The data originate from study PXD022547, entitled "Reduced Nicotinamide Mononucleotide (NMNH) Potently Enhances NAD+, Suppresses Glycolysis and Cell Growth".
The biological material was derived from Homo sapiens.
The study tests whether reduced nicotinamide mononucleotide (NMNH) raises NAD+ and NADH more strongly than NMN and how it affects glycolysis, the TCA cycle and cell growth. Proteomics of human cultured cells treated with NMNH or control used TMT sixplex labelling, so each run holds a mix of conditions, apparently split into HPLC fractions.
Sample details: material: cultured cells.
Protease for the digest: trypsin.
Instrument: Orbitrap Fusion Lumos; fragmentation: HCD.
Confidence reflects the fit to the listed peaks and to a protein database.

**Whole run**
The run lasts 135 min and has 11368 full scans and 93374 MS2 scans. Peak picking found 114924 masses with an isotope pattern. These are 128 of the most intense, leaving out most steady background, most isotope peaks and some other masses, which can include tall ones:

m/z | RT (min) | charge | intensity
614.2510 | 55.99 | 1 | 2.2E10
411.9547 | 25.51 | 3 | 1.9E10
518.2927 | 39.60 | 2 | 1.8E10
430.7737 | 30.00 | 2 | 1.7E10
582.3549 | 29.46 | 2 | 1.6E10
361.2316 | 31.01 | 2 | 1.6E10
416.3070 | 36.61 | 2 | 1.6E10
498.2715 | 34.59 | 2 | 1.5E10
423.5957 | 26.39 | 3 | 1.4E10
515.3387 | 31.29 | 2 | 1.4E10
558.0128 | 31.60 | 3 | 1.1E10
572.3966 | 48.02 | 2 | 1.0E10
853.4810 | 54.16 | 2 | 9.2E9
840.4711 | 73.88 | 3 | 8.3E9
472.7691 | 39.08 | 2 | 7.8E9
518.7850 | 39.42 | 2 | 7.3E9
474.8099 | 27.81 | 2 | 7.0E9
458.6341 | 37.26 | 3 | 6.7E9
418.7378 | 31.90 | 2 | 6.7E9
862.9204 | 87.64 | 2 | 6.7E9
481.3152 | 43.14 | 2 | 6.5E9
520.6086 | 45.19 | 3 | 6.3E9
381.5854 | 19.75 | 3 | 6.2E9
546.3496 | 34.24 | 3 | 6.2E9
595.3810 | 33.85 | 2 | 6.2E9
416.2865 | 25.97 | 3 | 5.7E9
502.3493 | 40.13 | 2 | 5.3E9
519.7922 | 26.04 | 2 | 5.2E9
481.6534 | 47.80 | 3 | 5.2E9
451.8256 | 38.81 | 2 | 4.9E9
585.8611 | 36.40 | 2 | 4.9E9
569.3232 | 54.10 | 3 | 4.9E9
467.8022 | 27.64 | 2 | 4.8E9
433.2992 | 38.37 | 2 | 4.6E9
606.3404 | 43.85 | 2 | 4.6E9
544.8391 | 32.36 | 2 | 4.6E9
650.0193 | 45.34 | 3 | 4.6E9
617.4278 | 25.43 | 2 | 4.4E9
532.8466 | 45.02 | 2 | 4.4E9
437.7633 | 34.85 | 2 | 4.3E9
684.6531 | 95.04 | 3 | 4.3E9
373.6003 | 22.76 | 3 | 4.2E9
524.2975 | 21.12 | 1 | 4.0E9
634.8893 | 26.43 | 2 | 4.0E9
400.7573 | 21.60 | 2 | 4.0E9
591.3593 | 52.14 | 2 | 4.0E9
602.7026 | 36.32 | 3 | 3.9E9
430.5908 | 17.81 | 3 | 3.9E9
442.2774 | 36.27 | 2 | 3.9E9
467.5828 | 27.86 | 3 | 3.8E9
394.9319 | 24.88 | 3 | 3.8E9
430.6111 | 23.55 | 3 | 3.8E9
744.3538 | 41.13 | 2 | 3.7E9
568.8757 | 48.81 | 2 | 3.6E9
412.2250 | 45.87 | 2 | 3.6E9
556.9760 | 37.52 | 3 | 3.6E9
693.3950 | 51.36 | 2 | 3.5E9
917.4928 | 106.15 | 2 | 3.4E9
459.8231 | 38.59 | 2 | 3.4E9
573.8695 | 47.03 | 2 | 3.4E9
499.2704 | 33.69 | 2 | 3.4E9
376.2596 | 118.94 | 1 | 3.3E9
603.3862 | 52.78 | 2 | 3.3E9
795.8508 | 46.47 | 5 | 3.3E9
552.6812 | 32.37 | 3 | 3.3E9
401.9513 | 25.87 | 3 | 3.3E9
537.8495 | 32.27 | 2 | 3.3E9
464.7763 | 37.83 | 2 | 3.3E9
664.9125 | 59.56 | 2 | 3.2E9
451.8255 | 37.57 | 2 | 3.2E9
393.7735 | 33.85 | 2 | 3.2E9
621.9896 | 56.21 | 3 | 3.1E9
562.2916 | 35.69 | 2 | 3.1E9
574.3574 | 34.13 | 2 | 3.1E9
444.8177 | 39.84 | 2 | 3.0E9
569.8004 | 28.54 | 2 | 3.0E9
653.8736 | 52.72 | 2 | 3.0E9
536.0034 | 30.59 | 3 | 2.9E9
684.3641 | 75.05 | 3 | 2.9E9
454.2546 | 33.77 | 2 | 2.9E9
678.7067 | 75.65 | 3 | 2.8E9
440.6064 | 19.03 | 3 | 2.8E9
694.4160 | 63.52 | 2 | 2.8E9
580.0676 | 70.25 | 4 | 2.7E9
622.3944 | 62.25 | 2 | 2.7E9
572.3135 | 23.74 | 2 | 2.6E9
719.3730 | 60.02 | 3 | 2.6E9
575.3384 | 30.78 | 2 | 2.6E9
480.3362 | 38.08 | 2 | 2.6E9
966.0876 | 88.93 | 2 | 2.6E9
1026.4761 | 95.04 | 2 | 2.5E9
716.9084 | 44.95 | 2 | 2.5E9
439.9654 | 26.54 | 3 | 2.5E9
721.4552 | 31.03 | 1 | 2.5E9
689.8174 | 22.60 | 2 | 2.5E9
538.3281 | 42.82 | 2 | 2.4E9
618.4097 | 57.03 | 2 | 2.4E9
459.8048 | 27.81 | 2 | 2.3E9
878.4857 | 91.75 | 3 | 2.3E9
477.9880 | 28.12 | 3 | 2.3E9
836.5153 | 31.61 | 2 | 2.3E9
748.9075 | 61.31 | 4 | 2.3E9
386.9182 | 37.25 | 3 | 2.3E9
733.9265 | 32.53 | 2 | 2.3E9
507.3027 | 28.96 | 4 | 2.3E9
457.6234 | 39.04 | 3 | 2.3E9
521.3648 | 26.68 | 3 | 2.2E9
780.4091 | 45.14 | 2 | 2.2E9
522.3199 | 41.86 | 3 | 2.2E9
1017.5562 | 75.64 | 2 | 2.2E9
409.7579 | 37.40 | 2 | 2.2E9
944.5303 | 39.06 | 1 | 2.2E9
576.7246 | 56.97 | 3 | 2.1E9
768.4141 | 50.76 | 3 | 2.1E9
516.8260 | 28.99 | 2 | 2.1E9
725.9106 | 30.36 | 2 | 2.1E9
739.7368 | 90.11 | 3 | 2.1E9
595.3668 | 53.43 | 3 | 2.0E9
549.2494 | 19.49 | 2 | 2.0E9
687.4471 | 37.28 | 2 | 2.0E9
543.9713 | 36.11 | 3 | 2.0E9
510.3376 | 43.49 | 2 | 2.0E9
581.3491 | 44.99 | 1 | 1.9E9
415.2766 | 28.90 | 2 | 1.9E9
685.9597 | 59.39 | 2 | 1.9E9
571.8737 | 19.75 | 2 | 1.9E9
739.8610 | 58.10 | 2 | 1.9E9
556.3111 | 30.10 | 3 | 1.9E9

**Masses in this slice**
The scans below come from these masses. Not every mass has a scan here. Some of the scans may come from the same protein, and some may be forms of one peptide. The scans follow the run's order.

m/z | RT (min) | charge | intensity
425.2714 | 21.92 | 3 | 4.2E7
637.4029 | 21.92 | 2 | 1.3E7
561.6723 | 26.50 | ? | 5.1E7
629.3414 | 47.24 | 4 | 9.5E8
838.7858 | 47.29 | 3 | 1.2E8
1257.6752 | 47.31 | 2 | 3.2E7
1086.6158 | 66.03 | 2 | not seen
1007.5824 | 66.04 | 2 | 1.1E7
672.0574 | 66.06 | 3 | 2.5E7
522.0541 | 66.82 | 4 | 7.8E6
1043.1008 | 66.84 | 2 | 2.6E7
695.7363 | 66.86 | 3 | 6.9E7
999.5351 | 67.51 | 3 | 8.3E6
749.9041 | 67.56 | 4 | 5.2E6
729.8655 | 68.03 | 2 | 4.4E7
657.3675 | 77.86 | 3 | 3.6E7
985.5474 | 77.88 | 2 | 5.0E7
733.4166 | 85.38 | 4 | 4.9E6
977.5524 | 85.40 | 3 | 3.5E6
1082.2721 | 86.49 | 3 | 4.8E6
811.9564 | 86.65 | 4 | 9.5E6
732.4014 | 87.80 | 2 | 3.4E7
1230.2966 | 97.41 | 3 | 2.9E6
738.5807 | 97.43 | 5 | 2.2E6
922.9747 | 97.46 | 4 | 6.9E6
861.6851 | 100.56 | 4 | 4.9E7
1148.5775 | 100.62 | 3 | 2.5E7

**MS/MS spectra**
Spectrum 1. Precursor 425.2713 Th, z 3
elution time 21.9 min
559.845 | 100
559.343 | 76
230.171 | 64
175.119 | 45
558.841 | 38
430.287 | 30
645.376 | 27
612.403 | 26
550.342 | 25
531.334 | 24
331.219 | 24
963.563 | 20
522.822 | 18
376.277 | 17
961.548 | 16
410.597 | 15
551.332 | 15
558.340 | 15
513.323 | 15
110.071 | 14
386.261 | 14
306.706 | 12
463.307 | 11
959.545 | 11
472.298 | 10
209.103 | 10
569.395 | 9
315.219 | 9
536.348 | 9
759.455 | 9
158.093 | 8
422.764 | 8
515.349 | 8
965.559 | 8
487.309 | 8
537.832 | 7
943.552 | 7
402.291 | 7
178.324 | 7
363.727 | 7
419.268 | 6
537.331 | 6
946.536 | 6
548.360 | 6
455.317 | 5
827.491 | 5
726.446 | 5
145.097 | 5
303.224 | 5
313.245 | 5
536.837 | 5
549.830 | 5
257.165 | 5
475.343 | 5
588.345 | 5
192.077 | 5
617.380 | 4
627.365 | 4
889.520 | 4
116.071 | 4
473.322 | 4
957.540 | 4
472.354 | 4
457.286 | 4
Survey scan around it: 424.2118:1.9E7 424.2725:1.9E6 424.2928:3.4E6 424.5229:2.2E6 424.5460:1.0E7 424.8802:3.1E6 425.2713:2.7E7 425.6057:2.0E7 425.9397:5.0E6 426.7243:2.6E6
Interpreted peaks:
175.12: y1
315.22: y3 2+
422.76: y5 2+
472.30: y6 2+
331.22: b1
430.29: b2
531.33: b3
645.38: b4
550.34: b6 2+
158.09: y1-NH3
515.35: y2-NH3
612.40: y3-NH3
306.71: y3-NH3 2+
726.45: y4-NH3
363.73: y4-NH3 2+
827.49: y5-NH3
513.32: b3-H2O
627.37: b4-H2O
303.22: a1
402.29: a2
617.38: a4
419.27: precursor-H2O 3+
230.17: cleaved tag
Proposed peptide: (+229.16)-TVTNPK(+229.16)R
Reliability: 95%
Alternatives: none close
Source protein: Alpha-enolase (ENO1, P06733) (or a close relative)

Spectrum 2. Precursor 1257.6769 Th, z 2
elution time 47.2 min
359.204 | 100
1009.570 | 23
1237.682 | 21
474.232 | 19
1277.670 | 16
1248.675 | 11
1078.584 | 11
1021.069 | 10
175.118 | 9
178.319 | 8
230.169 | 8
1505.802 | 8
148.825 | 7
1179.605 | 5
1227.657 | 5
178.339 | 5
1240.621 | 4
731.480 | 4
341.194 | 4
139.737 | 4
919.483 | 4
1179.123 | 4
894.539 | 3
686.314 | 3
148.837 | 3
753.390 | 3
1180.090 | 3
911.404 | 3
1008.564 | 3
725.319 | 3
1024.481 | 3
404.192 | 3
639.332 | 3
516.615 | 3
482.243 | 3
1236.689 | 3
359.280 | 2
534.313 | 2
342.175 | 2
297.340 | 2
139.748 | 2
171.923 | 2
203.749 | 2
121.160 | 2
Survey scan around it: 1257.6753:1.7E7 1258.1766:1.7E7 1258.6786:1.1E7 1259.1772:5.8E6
Interpreted peaks:
175.12: y1
359.20: y3
474.23: y4
686.31: y6
1277.67: y9
639.33: y9 2+
1505.80: y11
753.39: y11 2+
731.48: b3
894.54: b4
1009.57: b5
1237.68: b7
1021.07: b12 2+
1078.58: b13 2+
341.19: y3-H2O
342.18: y3-NH3
1248.68: precursor-H2O 2+
230.17: cleaved tag
Proposed peptide: (+229.16)-SGK(+229.16)YDLDFK(+229.16)SPDDPSR
Reliability: 99%
Alternatives: none close
Source protein: Alpha-enolase (ENO1, P06733)

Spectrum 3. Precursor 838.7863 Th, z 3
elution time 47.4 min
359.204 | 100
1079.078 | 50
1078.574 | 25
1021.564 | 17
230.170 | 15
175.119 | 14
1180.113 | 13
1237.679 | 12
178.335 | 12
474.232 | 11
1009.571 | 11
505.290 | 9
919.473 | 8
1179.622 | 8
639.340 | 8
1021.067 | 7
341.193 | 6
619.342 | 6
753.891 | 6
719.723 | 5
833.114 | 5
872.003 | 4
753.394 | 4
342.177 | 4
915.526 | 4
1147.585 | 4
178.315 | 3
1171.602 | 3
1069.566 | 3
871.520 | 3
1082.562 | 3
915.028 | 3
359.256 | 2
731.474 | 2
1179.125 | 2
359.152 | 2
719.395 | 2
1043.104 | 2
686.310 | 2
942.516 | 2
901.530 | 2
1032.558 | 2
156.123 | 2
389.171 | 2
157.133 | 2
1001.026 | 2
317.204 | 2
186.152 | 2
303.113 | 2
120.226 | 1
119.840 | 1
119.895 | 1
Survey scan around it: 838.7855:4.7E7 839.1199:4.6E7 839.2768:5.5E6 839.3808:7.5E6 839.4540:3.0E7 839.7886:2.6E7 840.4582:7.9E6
Same neutral mass as scan 2, in a different charge state and at about the same time. The peaks in common include that scan's b12 2+, b13 2+, y1, y3, y4, y6, y9 2+ and y11 2+.
Interpreted peaks:
175.12: y1
359.20: y3
474.23: y4
686.31: y6
639.34: y9 2+
753.39: y11 2+
317.20: b1
731.47: b3
1009.57: b5
505.29: b5 2+
1237.68: b7
619.34: b7 2+
871.52: b9 2+
915.03: b10 2+
1021.07: b12 2+
1078.57: b13 2+
341.19: y3-H2O
342.18: y3-NH3
1069.57: b13-H2O 2+
833.11: precursor-NH3 3+
230.17: cleaved tag
753.89: y11 2+ M+1
915.53: b10 2+ M+1
1079.08: b13 2+ M+1
Proposed peptide: (+229.16)-SGK(+229.16)YDLDFK(+229.16)SPDDPSR
Reliability: 99%
Alternatives: none close
Source protein: Alpha-enolase (ENO1, P06733)

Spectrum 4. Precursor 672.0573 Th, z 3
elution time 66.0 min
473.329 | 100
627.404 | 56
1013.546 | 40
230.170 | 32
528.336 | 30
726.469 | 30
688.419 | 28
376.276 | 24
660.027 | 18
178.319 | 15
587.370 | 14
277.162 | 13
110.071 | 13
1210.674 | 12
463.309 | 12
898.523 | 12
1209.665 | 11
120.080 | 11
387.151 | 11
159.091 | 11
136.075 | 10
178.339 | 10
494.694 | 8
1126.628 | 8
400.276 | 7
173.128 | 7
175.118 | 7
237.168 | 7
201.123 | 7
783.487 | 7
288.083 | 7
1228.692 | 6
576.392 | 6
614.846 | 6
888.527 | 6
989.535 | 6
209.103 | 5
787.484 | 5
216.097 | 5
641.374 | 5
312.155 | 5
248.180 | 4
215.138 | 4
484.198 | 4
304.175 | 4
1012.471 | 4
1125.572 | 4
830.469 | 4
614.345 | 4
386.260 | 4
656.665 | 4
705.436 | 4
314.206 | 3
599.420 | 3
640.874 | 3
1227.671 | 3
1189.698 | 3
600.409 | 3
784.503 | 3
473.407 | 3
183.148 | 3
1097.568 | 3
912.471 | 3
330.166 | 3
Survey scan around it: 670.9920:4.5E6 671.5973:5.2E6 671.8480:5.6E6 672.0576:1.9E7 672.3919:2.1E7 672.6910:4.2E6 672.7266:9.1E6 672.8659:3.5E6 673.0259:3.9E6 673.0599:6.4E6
Interpreted peaks:
376.28: y1
473.33: y2
237.17: y2 2+
587.37: y3
688.42: y4
787.48: y5
888.53: y6
400.28: b2
528.34: b3
627.40: b4
726.47: b5
783.49: b6
898.52: b7
1013.55: b8
1126.63: b9
1227.67: b10
1209.67: b10-H2O
173.13: internal-TV-CO
201.12: internal-TV
215.14: internal-LT
216.10: internal-TN
288.08: internal-GDD
312.16: internal-DLT-H2O
314.21: internal-LTV
330.17: internal-DLT
387.15: internal-VGDD
230.17: cleaved tag
1210.67: b10-H2O M+1
Proposed peptide: (+229.16)-GIQVVGDDLTVTNPK(+229.16)
Reliability: 99%
Alternatives: none close
Source protein: Alpha-enolase (ENO1, P06733)

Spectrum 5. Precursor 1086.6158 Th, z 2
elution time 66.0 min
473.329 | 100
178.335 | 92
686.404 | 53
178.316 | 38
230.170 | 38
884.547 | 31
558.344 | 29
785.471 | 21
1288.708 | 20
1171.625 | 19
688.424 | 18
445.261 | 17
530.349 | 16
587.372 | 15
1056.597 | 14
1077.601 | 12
Relative to scan 4, this peptide measures about 158.07 Da heavier. The peaks in common include scan 4's y2, y3 and y4. Moved by the same mass: scan 4's b2 to 558.34 (b4 here), b3 to 686.40 (b5 here), b4 to 785.47 (b6 here), b5 to 884.55 (b7 here), b7 to 1056.60 (b9 here).
Interpreted peaks:
473.33: y2
587.37: y3
688.42: y4
1288.71: y10
445.26: b3
558.34: b4
686.40: b5
785.47: b6
884.55: b7
1056.60: b9
1171.63: b10
530.35: a4
1077.60: precursor-H2O 2+
230.17: cleaved tag
Proposed peptide: (+229.16)-SAGIQVVGDDLTVTNPK(+229.16)
Reliability: 99%
Alternatives: none close
Source protein: Alpha-enolase (ENO1, P06733)

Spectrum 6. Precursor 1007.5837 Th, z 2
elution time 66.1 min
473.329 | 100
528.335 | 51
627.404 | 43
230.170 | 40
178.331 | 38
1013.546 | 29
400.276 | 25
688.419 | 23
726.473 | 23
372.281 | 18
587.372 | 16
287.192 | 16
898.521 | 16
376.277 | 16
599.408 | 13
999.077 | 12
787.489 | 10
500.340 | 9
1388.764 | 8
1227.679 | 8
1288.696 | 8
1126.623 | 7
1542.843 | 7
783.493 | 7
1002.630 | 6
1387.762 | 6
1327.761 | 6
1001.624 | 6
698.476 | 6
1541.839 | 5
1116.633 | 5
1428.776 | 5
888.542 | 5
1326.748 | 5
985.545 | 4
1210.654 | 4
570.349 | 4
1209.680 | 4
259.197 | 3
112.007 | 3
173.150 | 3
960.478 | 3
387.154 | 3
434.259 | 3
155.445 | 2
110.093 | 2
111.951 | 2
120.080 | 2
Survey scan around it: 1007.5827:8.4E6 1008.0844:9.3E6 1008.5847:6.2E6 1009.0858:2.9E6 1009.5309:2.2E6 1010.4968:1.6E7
Same neutral mass as scan 4, in a different charge state and at about the same time. Shared peaks include that scan's b9, b10, y1, y2, y3, y4, y5 and y6.
Interpreted peaks:
376.28: y1
473.33: y2
587.37: y3
688.42: y4
787.49: y5
888.54: y6
1001.62: y7
1288.70: y10
1387.76: y11
287.19: b1
400.28: b2
528.34: b3
627.40: b4
726.47: b5
783.49: b6
898.52: b7
1013.55: b8
1126.62: b9
1227.68: b10
1326.75: b11
1541.84: b13
570.35: y3-NH3
1209.68: b10-H2O
1210.65: b10-NH3
259.20: a1
372.28: a2
500.34: a3
599.41: a4
698.48: a5
999.08: precursor-NH3 2+
387.15: internal-VGDD
230.17: cleaved tag
1002.63: y7 M+1
1327.76: b11 M+1
1388.76: y11 M+1
1542.84: b13 M+1
Proposed peptide: (+229.16)-GIQVVGDDLTVTNPK(+229.16)
Reliability: 99%
Alternatives: none close
Source protein: Alpha-enolase (ENO1, P06733)

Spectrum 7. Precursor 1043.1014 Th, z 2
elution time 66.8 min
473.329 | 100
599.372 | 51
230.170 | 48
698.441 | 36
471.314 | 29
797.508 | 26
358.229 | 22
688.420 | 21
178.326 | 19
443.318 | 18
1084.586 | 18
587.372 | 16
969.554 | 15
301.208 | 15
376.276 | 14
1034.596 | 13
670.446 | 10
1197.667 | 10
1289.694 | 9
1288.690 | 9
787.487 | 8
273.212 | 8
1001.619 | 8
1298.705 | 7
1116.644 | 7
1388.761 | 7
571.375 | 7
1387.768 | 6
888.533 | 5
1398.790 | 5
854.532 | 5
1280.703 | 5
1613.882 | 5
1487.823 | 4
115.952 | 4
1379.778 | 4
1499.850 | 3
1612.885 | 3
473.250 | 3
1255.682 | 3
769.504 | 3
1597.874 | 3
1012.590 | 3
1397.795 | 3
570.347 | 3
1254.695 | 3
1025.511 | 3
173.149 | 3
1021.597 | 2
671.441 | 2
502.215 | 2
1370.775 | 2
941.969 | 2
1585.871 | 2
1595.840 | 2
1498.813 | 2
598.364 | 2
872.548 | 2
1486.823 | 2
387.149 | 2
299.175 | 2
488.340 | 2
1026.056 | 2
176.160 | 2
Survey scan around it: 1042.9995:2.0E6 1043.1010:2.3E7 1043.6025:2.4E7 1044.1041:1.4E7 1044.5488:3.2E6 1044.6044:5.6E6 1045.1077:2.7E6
Relative to scan 6, the neutral mass is about 71.04 Da heavier. The peaks in common include that scan's y2, y3, y4, y5, y6, y7, y10 and y11. Shifted by that mass: that scan's b1 to 358.23 (b2 here), b2 to 471.31 (b3 here), b3 to 599.37 (b4 here), b4 to 698.44 (b5 here), b5 to 797.51 (b6 here).
Interpreted peaks:
376.28: y1
473.33: y2
587.37: y3
688.42: y4
787.49: y5
888.53: y6
1001.62: y7
1116.64: y8
1288.69: y10
1387.77: y11
1486.82: y12
301.21: b1
358.23: b2
471.31: b3
599.37: b4
698.44: b5
797.51: b6
854.53: b7
969.55: b8
1084.59: b9
1197.67: b10
1298.71: b11
1397.80: b12
1612.89: b14
570.35: y3-NH3
1597.87: y13-NH3
1280.70: b11-H2O
1379.78: b12-H2O
1595.84: b14-NH3
273.21: a1
443.32: a3
571.38: a4
670.45: a5
1034.60: precursor-NH3 2+
387.15: internal-VGDD
230.17: cleaved tag
1289.69: y10 M+1
1388.76: y11 M+1
1487.82: y12 M+1
1613.88: b14 M+1
Proposed peptide: (+229.16)-AGIQVVGDDLTVTNPK(+229.16)
Reliability: 99%
Alternatives: none close
Source protein: Alpha-enolase (ENO1, P06733)

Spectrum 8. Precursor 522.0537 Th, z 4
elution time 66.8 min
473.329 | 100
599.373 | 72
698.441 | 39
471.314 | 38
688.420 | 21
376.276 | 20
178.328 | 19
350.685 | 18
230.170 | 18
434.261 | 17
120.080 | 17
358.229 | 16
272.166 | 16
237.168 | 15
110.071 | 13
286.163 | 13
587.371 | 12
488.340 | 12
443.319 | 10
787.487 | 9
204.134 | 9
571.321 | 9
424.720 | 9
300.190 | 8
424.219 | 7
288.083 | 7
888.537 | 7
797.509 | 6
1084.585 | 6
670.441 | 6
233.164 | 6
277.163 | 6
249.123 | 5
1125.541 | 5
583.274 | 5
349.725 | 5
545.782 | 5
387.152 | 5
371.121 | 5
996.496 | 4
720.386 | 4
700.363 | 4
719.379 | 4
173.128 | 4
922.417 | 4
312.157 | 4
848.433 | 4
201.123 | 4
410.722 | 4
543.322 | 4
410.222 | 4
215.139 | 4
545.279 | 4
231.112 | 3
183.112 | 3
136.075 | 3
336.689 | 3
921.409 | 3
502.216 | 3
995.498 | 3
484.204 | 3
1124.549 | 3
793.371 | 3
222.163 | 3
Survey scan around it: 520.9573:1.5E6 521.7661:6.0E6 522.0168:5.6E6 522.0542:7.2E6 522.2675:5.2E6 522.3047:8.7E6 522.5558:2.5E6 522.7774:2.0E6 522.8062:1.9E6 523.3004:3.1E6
Same neutral mass as scan 7, at another charge and at about the same time. Shared peaks include scan 7's b6, b9, y1, y2, y3, y4, y5 and y6.
Interpreted peaks:
376.28: y1
473.33: y2
237.17: y2 2+
587.37: y3
688.42: y4
787.49: y5
888.54: y6
358.23: b2
471.31: b3
599.37: b4
698.44: b5
797.51: b6
1084.59: b9
443.32: a3
670.44: a5
173.13: internal-TV-CO
183.11: internal-TV-H2O
201.12: internal-TV
215.14: internal-LT
288.08: internal-GDD
387.15: internal-VGDD
230.17: cleaved tag
Proposed peptide: (+229.16)-AGIQVVGDDLTVTNPK(+229.16)
Reliability: 99%
Alternatives: none close
Source protein: Alpha-enolase (ENO1, P06733)

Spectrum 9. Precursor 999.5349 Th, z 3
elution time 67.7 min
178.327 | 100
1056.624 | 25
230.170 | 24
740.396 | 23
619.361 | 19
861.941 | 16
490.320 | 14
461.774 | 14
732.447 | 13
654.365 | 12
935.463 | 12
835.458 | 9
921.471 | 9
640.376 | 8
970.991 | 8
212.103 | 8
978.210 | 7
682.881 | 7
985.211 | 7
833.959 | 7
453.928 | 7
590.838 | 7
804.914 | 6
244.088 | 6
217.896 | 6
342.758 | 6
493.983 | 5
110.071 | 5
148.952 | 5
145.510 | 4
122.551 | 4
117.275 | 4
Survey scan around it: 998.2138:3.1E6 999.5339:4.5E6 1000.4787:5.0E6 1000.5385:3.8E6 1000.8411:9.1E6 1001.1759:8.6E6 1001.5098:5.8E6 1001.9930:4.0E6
Interpreted peaks:
490.32: y2
619.36: y3
732.45: y4
1056.62: y7
461.77: b4 2+
654.37: b8 2+
682.88: b9 2+
740.40: b10 2+
804.91: b11 2+
861.94: b13 2+
935.46: b14 2+
970.99: b15 2+
212.10: internal-PN
230.17: cleaved tag
Proposed peptide: (+229.16)-YGK(+229.16)DATNVGDEGGFAPNILENK(+229.16)
Reliability: 99%
Alternatives: none close
Source protein: Alpha-enolase (ENO1, P06733)

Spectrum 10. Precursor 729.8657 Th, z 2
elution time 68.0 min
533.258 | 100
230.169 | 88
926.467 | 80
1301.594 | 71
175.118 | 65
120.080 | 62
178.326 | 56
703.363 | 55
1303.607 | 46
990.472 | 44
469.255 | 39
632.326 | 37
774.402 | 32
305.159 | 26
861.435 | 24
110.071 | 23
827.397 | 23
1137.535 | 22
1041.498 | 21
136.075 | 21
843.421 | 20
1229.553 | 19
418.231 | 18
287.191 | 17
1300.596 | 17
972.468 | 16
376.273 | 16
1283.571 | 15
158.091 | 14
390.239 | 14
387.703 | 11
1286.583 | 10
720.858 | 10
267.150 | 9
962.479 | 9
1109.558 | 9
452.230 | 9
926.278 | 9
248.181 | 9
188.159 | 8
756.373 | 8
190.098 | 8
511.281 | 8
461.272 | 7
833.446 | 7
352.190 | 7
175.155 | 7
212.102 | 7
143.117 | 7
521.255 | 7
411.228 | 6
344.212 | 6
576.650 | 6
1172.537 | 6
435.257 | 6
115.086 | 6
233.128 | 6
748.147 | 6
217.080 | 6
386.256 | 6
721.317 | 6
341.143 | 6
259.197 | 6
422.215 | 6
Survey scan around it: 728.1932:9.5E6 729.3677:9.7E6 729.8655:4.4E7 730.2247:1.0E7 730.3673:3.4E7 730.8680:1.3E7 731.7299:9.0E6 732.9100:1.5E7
Interpreted peaks:
175.12: y1
469.26: y3
756.37: y6
827.40: y7
926.47: y8
1041.50: y9
521.26: y9 2+
1172.54: y10
287.19: b1
418.23: b2
533.26: b3
632.33: b4
703.36: b5
774.40: b6
861.44: b7
990.47: b8
1137.54: b9
158.09: y1-NH3
305.16: y2-NH3
452.23: y3-NH3
843.42: b7-H2O
972.47: b8-H2O
259.20: a1
390.24: a2
962.48: a8
720.86: precursor-H2O 2+
217.08: internal-SE
120.08: imm(F)
230.17: cleaved tag
Proposed peptide: (+229.16)-GMDVAASEFFR
Reliability: 99%
Alternatives: none close
Source protein: Alpha-enolase (ENO1, P06733)

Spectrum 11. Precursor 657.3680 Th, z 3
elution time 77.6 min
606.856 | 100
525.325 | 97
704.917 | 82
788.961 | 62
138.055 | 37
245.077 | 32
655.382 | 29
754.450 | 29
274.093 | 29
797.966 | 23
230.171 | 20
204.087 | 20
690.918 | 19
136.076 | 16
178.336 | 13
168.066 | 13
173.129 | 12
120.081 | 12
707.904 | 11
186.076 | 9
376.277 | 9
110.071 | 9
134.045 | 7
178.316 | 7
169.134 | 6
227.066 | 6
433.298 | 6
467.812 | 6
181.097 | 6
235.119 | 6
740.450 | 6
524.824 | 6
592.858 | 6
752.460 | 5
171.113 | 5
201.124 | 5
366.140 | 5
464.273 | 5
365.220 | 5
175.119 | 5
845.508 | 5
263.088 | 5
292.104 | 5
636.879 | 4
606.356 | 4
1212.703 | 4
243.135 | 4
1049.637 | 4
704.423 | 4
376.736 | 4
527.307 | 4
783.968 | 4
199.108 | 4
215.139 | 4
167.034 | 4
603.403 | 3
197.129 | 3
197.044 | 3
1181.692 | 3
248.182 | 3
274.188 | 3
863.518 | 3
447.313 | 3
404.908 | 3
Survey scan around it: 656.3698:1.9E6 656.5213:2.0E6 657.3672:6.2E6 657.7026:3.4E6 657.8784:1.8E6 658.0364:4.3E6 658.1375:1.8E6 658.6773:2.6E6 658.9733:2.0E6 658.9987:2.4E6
Interpreted peaks:
134.05: y1
263.09: y2
464.27: b2
467.81: b4 2+
1049.64: b5
525.33: b5 2+
1212.70: b6
606.86: b6 2+
655.38: b7 2+
704.92: b8 2+
754.45: b9 2+
797.97: b10 2+
245.08: y2-H2O
788.96: b10-H2O 2+
845.51: b11-H2O 2+
169.13: internal-PV-CO
173.13: internal-SI-CO
197.13: internal-PV
201.12: internal-SI
215.14: internal-IE-CO
243.14: internal-IE
120.08: imm(F)
136.08: imm(Y)
230.17: cleaved tag
Proposed peptide: (+229.16)-SFIK(+229.16)DYPVVSIED
Reliability: 99%
Alternatives: none close
Source protein: Alpha-enolase (ENO1, P06733)

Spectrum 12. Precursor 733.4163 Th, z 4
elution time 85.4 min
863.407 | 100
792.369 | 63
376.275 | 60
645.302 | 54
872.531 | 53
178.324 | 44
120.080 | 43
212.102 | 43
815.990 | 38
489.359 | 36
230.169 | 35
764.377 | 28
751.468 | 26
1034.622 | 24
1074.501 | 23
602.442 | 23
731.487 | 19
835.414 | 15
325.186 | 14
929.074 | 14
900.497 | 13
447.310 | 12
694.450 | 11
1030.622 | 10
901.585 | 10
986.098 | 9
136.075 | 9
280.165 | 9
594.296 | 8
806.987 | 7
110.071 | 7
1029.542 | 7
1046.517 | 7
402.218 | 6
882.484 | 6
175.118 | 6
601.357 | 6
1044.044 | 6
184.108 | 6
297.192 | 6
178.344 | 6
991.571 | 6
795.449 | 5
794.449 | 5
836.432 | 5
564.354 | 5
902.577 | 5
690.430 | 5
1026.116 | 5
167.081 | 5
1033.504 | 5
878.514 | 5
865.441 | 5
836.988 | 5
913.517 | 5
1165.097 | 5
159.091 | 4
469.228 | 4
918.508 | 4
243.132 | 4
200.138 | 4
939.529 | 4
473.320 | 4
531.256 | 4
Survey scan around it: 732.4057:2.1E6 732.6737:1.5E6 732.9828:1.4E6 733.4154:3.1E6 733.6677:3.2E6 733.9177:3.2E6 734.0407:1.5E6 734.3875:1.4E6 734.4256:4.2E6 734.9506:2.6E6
Interpreted peaks:
376.28: y1
489.36: y2
602.44: y3
731.49: y4
901.59: y6
1030.62: y7
694.45: y8 2+
751.47: y9 2+
815.99: y10 2+
872.53: y11 2+
929.07: y12 2+
986.10: y13 2+
1034.62: y14 2+
402.22: b2
531.26: b3
645.30: b5
792.37: b6
863.41: b7
1074.50: b9
1044.04: b16 2+
1165.10: b18 2+
806.99: y10-H2O 2+
1026.12: y14-NH3 2+
764.38: a6
835.41: a7
184.11: internal-PN-CO
212.10: internal-PN
243.13: internal-LE
325.19: internal-PNI
120.08: imm(F)
230.17: cleaved tag
Proposed peptide: (+229.16)-GDEGGFAPNILENK(+229.16)EGLELLK(+229.16)
Reliability: 99%
Alternatives: none close
Source protein: Alpha-enolase (ENO1, P06733)

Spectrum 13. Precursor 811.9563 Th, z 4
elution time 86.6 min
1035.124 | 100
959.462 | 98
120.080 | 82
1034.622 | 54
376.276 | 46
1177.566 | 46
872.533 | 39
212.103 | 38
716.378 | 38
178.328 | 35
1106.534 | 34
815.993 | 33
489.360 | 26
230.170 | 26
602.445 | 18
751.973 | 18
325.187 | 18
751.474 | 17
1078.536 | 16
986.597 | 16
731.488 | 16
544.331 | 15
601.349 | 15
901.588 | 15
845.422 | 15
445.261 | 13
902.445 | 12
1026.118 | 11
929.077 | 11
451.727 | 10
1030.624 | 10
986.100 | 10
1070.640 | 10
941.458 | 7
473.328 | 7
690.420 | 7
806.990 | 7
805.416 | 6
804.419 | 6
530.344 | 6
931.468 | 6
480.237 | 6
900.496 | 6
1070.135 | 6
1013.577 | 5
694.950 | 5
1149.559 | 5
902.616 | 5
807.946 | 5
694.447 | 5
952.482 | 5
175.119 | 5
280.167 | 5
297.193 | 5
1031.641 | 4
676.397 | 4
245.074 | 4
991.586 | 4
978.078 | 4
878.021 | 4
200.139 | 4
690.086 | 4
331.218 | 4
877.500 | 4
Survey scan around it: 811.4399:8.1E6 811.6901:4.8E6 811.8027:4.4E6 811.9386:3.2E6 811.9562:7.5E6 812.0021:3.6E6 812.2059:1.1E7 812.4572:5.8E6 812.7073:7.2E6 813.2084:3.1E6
Compared with scan 12, this peptide measures about 314.16 Da heavier. The peaks in common include that scan's y7, y8 2+, y9 2+, y10 2+, y11 2+, y12 2+, y13 2+ and y14 2+. Moved by the same mass: that scan's b2 to 716.38 (b5 here), b3 to 845.42 (b6 here), b5 to 959.46 (b8 here), b6 to 1106.53 (b9 here), b7 to 1177.57 (b10 here).
Interpreted peaks:
376.28: y1
489.36: y2
602.45: y3
731.49: y4
901.59: y6
1030.62: y7
694.45: y8 2+
751.47: y9 2+
815.99: y10 2+
872.53: y11 2+
929.08: y12 2+
986.10: y13 2+
1034.62: y14 2+
690.09: y14 3+
1070.14: y15 2+
331.22: b1
445.26: b2
544.33: b3
601.35: b4
716.38: b5
845.42: b6
902.45: b7
959.46: b8
1106.53: b9
1177.57: b10
806.99: y10-H2O 2+
1026.12: y14-NH3 2+
941.46: b8-H2O
931.47: a8
1078.54: a9
212.10: internal-PN
325.19: internal-PNI
120.08: imm(F)
230.17: cleaved tag
690.42: y14 3+ M+1
694.95: y8 2+ M+1
751.97: y9 2+ M+1
986.60: y13 2+ M+1
1035.12: y14 2+ M+1
1070.64: y15 2+ M+1
Proposed peptide: (+229.16)-TNVGDEGGFAPNILENK(+229.16)EGLELLK(+229.16)
Reliability: 99%
Alternatives: none close
Source protein: Alpha-enolase (ENO1, P06733)

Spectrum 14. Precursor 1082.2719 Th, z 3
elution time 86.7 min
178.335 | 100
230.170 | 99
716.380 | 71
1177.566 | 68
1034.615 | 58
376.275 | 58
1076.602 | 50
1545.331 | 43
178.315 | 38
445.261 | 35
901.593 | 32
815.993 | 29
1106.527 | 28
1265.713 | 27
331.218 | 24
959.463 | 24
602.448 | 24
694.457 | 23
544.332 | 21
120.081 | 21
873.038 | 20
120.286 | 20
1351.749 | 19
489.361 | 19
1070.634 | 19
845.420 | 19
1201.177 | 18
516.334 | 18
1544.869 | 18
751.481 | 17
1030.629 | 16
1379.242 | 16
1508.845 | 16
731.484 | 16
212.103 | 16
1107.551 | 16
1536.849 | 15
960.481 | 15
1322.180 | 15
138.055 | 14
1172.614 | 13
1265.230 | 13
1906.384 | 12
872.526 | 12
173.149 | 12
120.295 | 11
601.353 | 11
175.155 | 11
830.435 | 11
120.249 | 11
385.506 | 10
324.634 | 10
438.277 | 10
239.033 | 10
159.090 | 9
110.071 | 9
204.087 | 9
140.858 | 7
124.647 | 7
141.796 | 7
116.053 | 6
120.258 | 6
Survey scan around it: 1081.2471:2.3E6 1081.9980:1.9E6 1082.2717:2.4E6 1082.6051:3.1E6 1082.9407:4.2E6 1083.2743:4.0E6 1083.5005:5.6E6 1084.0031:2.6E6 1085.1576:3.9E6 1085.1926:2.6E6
The same neutral mass as scan 13, in a different charge state and at about the same time. Recurring here: that scan's y4, y6, y7, y8 2+, y9 2+, y10 2+, y11 2+ and y14 2+.
Interpreted peaks:
376.28: y1
489.36: y2
602.45: y3
731.48: y4
901.59: y6
1030.63: y7
694.46: y8 2+
751.48: y9 2+
815.99: y10 2+
872.53: y11 2+
1034.62: y14 2+
1265.23: y19 2+
331.22: b1
445.26: b2
544.33: b3
601.35: b4
716.38: b5
845.42: b6
959.46: b8
1106.53: b9
1177.57: b10
1172.61: b18 2+
1322.18: b21 2+
516.33: a3
1076.60: precursor-NH3 3+
212.10: internal-PN
120.08: imm(F)
230.17: cleaved tag
Proposed peptide: (+229.16)-TNVGDEGGFAPNILENK(+229.16)EGLELLK(+229.16)
Reliability: 99%
Alternatives: none close
Source protein: Alpha-enolase (ENO1, P06733)

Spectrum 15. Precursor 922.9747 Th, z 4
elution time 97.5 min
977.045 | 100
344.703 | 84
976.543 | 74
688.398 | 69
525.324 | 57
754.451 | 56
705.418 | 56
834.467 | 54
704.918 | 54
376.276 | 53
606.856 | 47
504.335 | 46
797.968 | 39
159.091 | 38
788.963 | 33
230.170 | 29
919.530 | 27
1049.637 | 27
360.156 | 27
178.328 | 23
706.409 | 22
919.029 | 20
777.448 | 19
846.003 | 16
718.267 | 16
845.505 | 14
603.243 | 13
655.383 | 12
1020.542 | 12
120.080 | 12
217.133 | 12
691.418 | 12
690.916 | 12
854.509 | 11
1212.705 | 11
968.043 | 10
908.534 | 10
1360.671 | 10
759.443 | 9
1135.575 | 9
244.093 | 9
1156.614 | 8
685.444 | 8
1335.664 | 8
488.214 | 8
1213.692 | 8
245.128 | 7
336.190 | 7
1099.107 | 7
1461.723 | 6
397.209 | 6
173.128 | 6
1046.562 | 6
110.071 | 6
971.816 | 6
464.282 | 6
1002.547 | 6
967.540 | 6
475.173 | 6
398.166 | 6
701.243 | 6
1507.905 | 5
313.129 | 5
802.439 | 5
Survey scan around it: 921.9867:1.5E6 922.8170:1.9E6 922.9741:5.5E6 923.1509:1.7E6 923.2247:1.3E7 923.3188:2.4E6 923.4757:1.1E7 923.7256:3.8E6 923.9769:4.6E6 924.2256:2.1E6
Against scan 11, this peptide measures about 1718.79 Da heavier. Recurring here: scan 11's b5, b5 2+, b6, b6 2+, b7 2+, b8 2+, b9 2+ and b10 2+.
Interpreted peaks:
376.28: y1
504.34: y2
706.41: y3
777.45: y4
834.47: y5
1020.54: y6
1135.58: y7
1049.64: b5
525.32: b5 2+
1212.71: b6
606.86: b6 2+
655.38: b7 2+
704.92: b8 2+
1507.91: b9
754.45: b9 2+
797.97: b10 2+
854.51: b11 2+
919.03: b12 2+
976.54: b13 2+
688.40: y3-H2O
788.96: b10-H2O 2+
845.51: b11-H2O 2+
846.00: b11-NH3 2+
967.54: b13-H2O 2+
217.13: internal-PF-CO
244.09: internal-DQ
245.13: internal-PF
360.16: internal-DPF
488.21: internal-PFDQ
603.24: internal-PFDQD
718.27: internal-PFDQDD
120.08: imm(F)
159.09: imm(W)
230.17: cleaved tag
705.42: b8 2+ M+1
919.53: b12 2+ M+1
968.04: b13-H2O 2+ M+1
977.05: b13 2+ M+1
Proposed peptide: (+229.16)-SFIK(+229.16)DYPVVSIEDPFDQDDWGAW(+15.99)QK(+229.16)
Reliability: 90%
Alternatives: none close
Source protein: Alpha-enolase (ENO1, P06733)

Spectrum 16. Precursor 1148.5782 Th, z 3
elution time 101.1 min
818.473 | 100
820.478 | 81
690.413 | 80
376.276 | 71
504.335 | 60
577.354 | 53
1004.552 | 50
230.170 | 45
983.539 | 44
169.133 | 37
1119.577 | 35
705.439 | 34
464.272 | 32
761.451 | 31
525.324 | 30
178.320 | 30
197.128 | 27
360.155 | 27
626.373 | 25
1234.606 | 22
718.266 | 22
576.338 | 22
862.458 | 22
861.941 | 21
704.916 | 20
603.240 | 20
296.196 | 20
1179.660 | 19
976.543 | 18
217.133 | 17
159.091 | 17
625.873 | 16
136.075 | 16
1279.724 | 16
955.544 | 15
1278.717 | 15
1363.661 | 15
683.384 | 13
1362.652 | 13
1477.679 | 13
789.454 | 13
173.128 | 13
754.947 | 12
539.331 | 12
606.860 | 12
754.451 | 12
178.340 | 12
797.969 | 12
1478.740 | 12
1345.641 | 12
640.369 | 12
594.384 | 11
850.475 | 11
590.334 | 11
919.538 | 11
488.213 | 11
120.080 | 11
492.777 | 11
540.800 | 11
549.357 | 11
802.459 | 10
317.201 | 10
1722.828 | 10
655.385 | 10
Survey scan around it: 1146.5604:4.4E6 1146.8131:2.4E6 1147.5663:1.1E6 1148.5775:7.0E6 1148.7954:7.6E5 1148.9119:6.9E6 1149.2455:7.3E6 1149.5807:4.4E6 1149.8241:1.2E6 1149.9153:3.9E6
Interpreted peaks:
376.28: y1
504.34: y2
690.41: y3
761.45: y4
818.47: y5
1004.55: y6
1119.58: y7
1234.61: y8
1362.65: y9
1477.68: y10
820.48: b5
983.54: b6
540.80: b7 2+
1179.66: b8
590.33: b8 2+
683.38: b10 2+
1345.64: y9-NH3
802.46: b5-H2O
955.54: a6
169.13: internal-PV-CO
197.13: internal-PV
296.20: internal-PVV
360.16: internal-DPF
488.21: internal-PFDQ
603.24: internal-PFDQD
718.27: internal-PFDQDD
120.08: imm(F)
136.08: imm(Y)
159.09: imm(W)
230.17: cleaved tag
1363.66: y9 M+1
Proposed peptide: SFIK(+229.16)DYPVVSIEDPFDQDDWGAWQK(+229.16)
Reliability: 99%
Alternatives: none close
Source protein: Alpha-enolase (ENO1, P06733)

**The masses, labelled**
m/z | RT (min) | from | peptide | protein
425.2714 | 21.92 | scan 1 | (+229.16)-TVTNPK(+229.16)R | ENO1 (or a close relative)
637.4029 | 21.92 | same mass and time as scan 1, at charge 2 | (+229.16)-TVTNPK(+229.16)R | ENO1 (or a close relative)
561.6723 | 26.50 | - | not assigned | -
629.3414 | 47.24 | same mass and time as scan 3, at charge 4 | (+229.16)-SGK(+229.16)YDLDFK(+229.16)SPDDPSR | ENO1
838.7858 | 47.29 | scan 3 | (+229.16)-SGK(+229.16)YDLDFK(+229.16)SPDDPSR | ENO1
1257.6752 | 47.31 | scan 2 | (+229.16)-SGK(+229.16)YDLDFK(+229.16)SPDDPSR | ENO1
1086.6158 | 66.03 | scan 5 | (+229.16)-SAGIQVVGDDLTVTNPK(+229.16) | ENO1
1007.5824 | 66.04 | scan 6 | (+229.16)-GIQVVGDDLTVTNPK(+229.16) | ENO1
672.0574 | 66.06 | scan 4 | (+229.16)-GIQVVGDDLTVTNPK(+229.16) | ENO1
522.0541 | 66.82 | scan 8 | (+229.16)-AGIQVVGDDLTVTNPK(+229.16) | ENO1
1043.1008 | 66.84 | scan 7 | (+229.16)-AGIQVVGDDLTVTNPK(+229.16) | ENO1
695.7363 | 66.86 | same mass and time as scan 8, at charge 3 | (+229.16)-AGIQVVGDDLTVTNPK(+229.16) | ENO1
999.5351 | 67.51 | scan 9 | (+229.16)-YGK(+229.16)DATNVGDEGGFAPNILENK(+229.16) | ENO1
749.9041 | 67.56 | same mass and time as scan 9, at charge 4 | (+229.16)-YGK(+229.16)DATNVGDEGGFAPNILENK(+229.16) | ENO1
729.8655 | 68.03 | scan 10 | (+229.16)-GMDVAASEFFR | ENO1
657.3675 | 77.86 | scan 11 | (+229.16)-SFIK(+229.16)DYPVVSIED | ENO1
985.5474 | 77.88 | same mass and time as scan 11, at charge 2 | (+229.16)-SFIK(+229.16)DYPVVSIED | ENO1
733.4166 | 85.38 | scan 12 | (+229.16)-GDEGGFAPNILENK(+229.16)EGLELLK(+229.16) | ENO1
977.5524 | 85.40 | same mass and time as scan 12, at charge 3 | (+229.16)-GDEGGFAPNILENK(+229.16)EGLELLK(+229.16) | ENO1
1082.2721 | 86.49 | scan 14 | (+229.16)-TNVGDEGGFAPNILENK(+229.16)EGLELLK(+229.16) | ENO1
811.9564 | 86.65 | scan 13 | (+229.16)-TNVGDEGGFAPNILENK(+229.16)EGLELLK(+229.16) | ENO1
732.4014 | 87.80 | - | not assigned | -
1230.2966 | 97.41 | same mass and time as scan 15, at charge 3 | (+229.16)-SFIK(+229.16)DYPVVSIEDPFDQDDWGAW(+15.99)QK(+229.16) | ENO1
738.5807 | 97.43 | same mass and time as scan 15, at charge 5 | (+229.16)-SFIK(+229.16)DYPVVSIEDPFDQDDWGAW(+15.99)QK(+229.16) | ENO1
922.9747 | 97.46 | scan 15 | (+229.16)-SFIK(+229.16)DYPVVSIEDPFDQDDWGAW(+15.99)QK(+229.16) | ENO1
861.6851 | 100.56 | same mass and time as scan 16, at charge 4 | SFIK(+229.16)DYPVVSIEDPFDQDDWGAWQK(+229.16) | ENO1
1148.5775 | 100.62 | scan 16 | SFIK(+229.16)DYPVVSIEDPFDQDDWGAWQK(+229.16) | ENO1

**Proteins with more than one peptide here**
- Scans 1, 2, 3, 4, 5, 6, 7, 8, 9, 10, 11, 12, 13, 14, 15 and 16: 11 peptides of Alpha-enolase (ENO1, P06733). These scans cover residues 200-228, 243-269, 282-306 and 310-327 of its 434 residues. 1 of the peptides could also come from a close relative.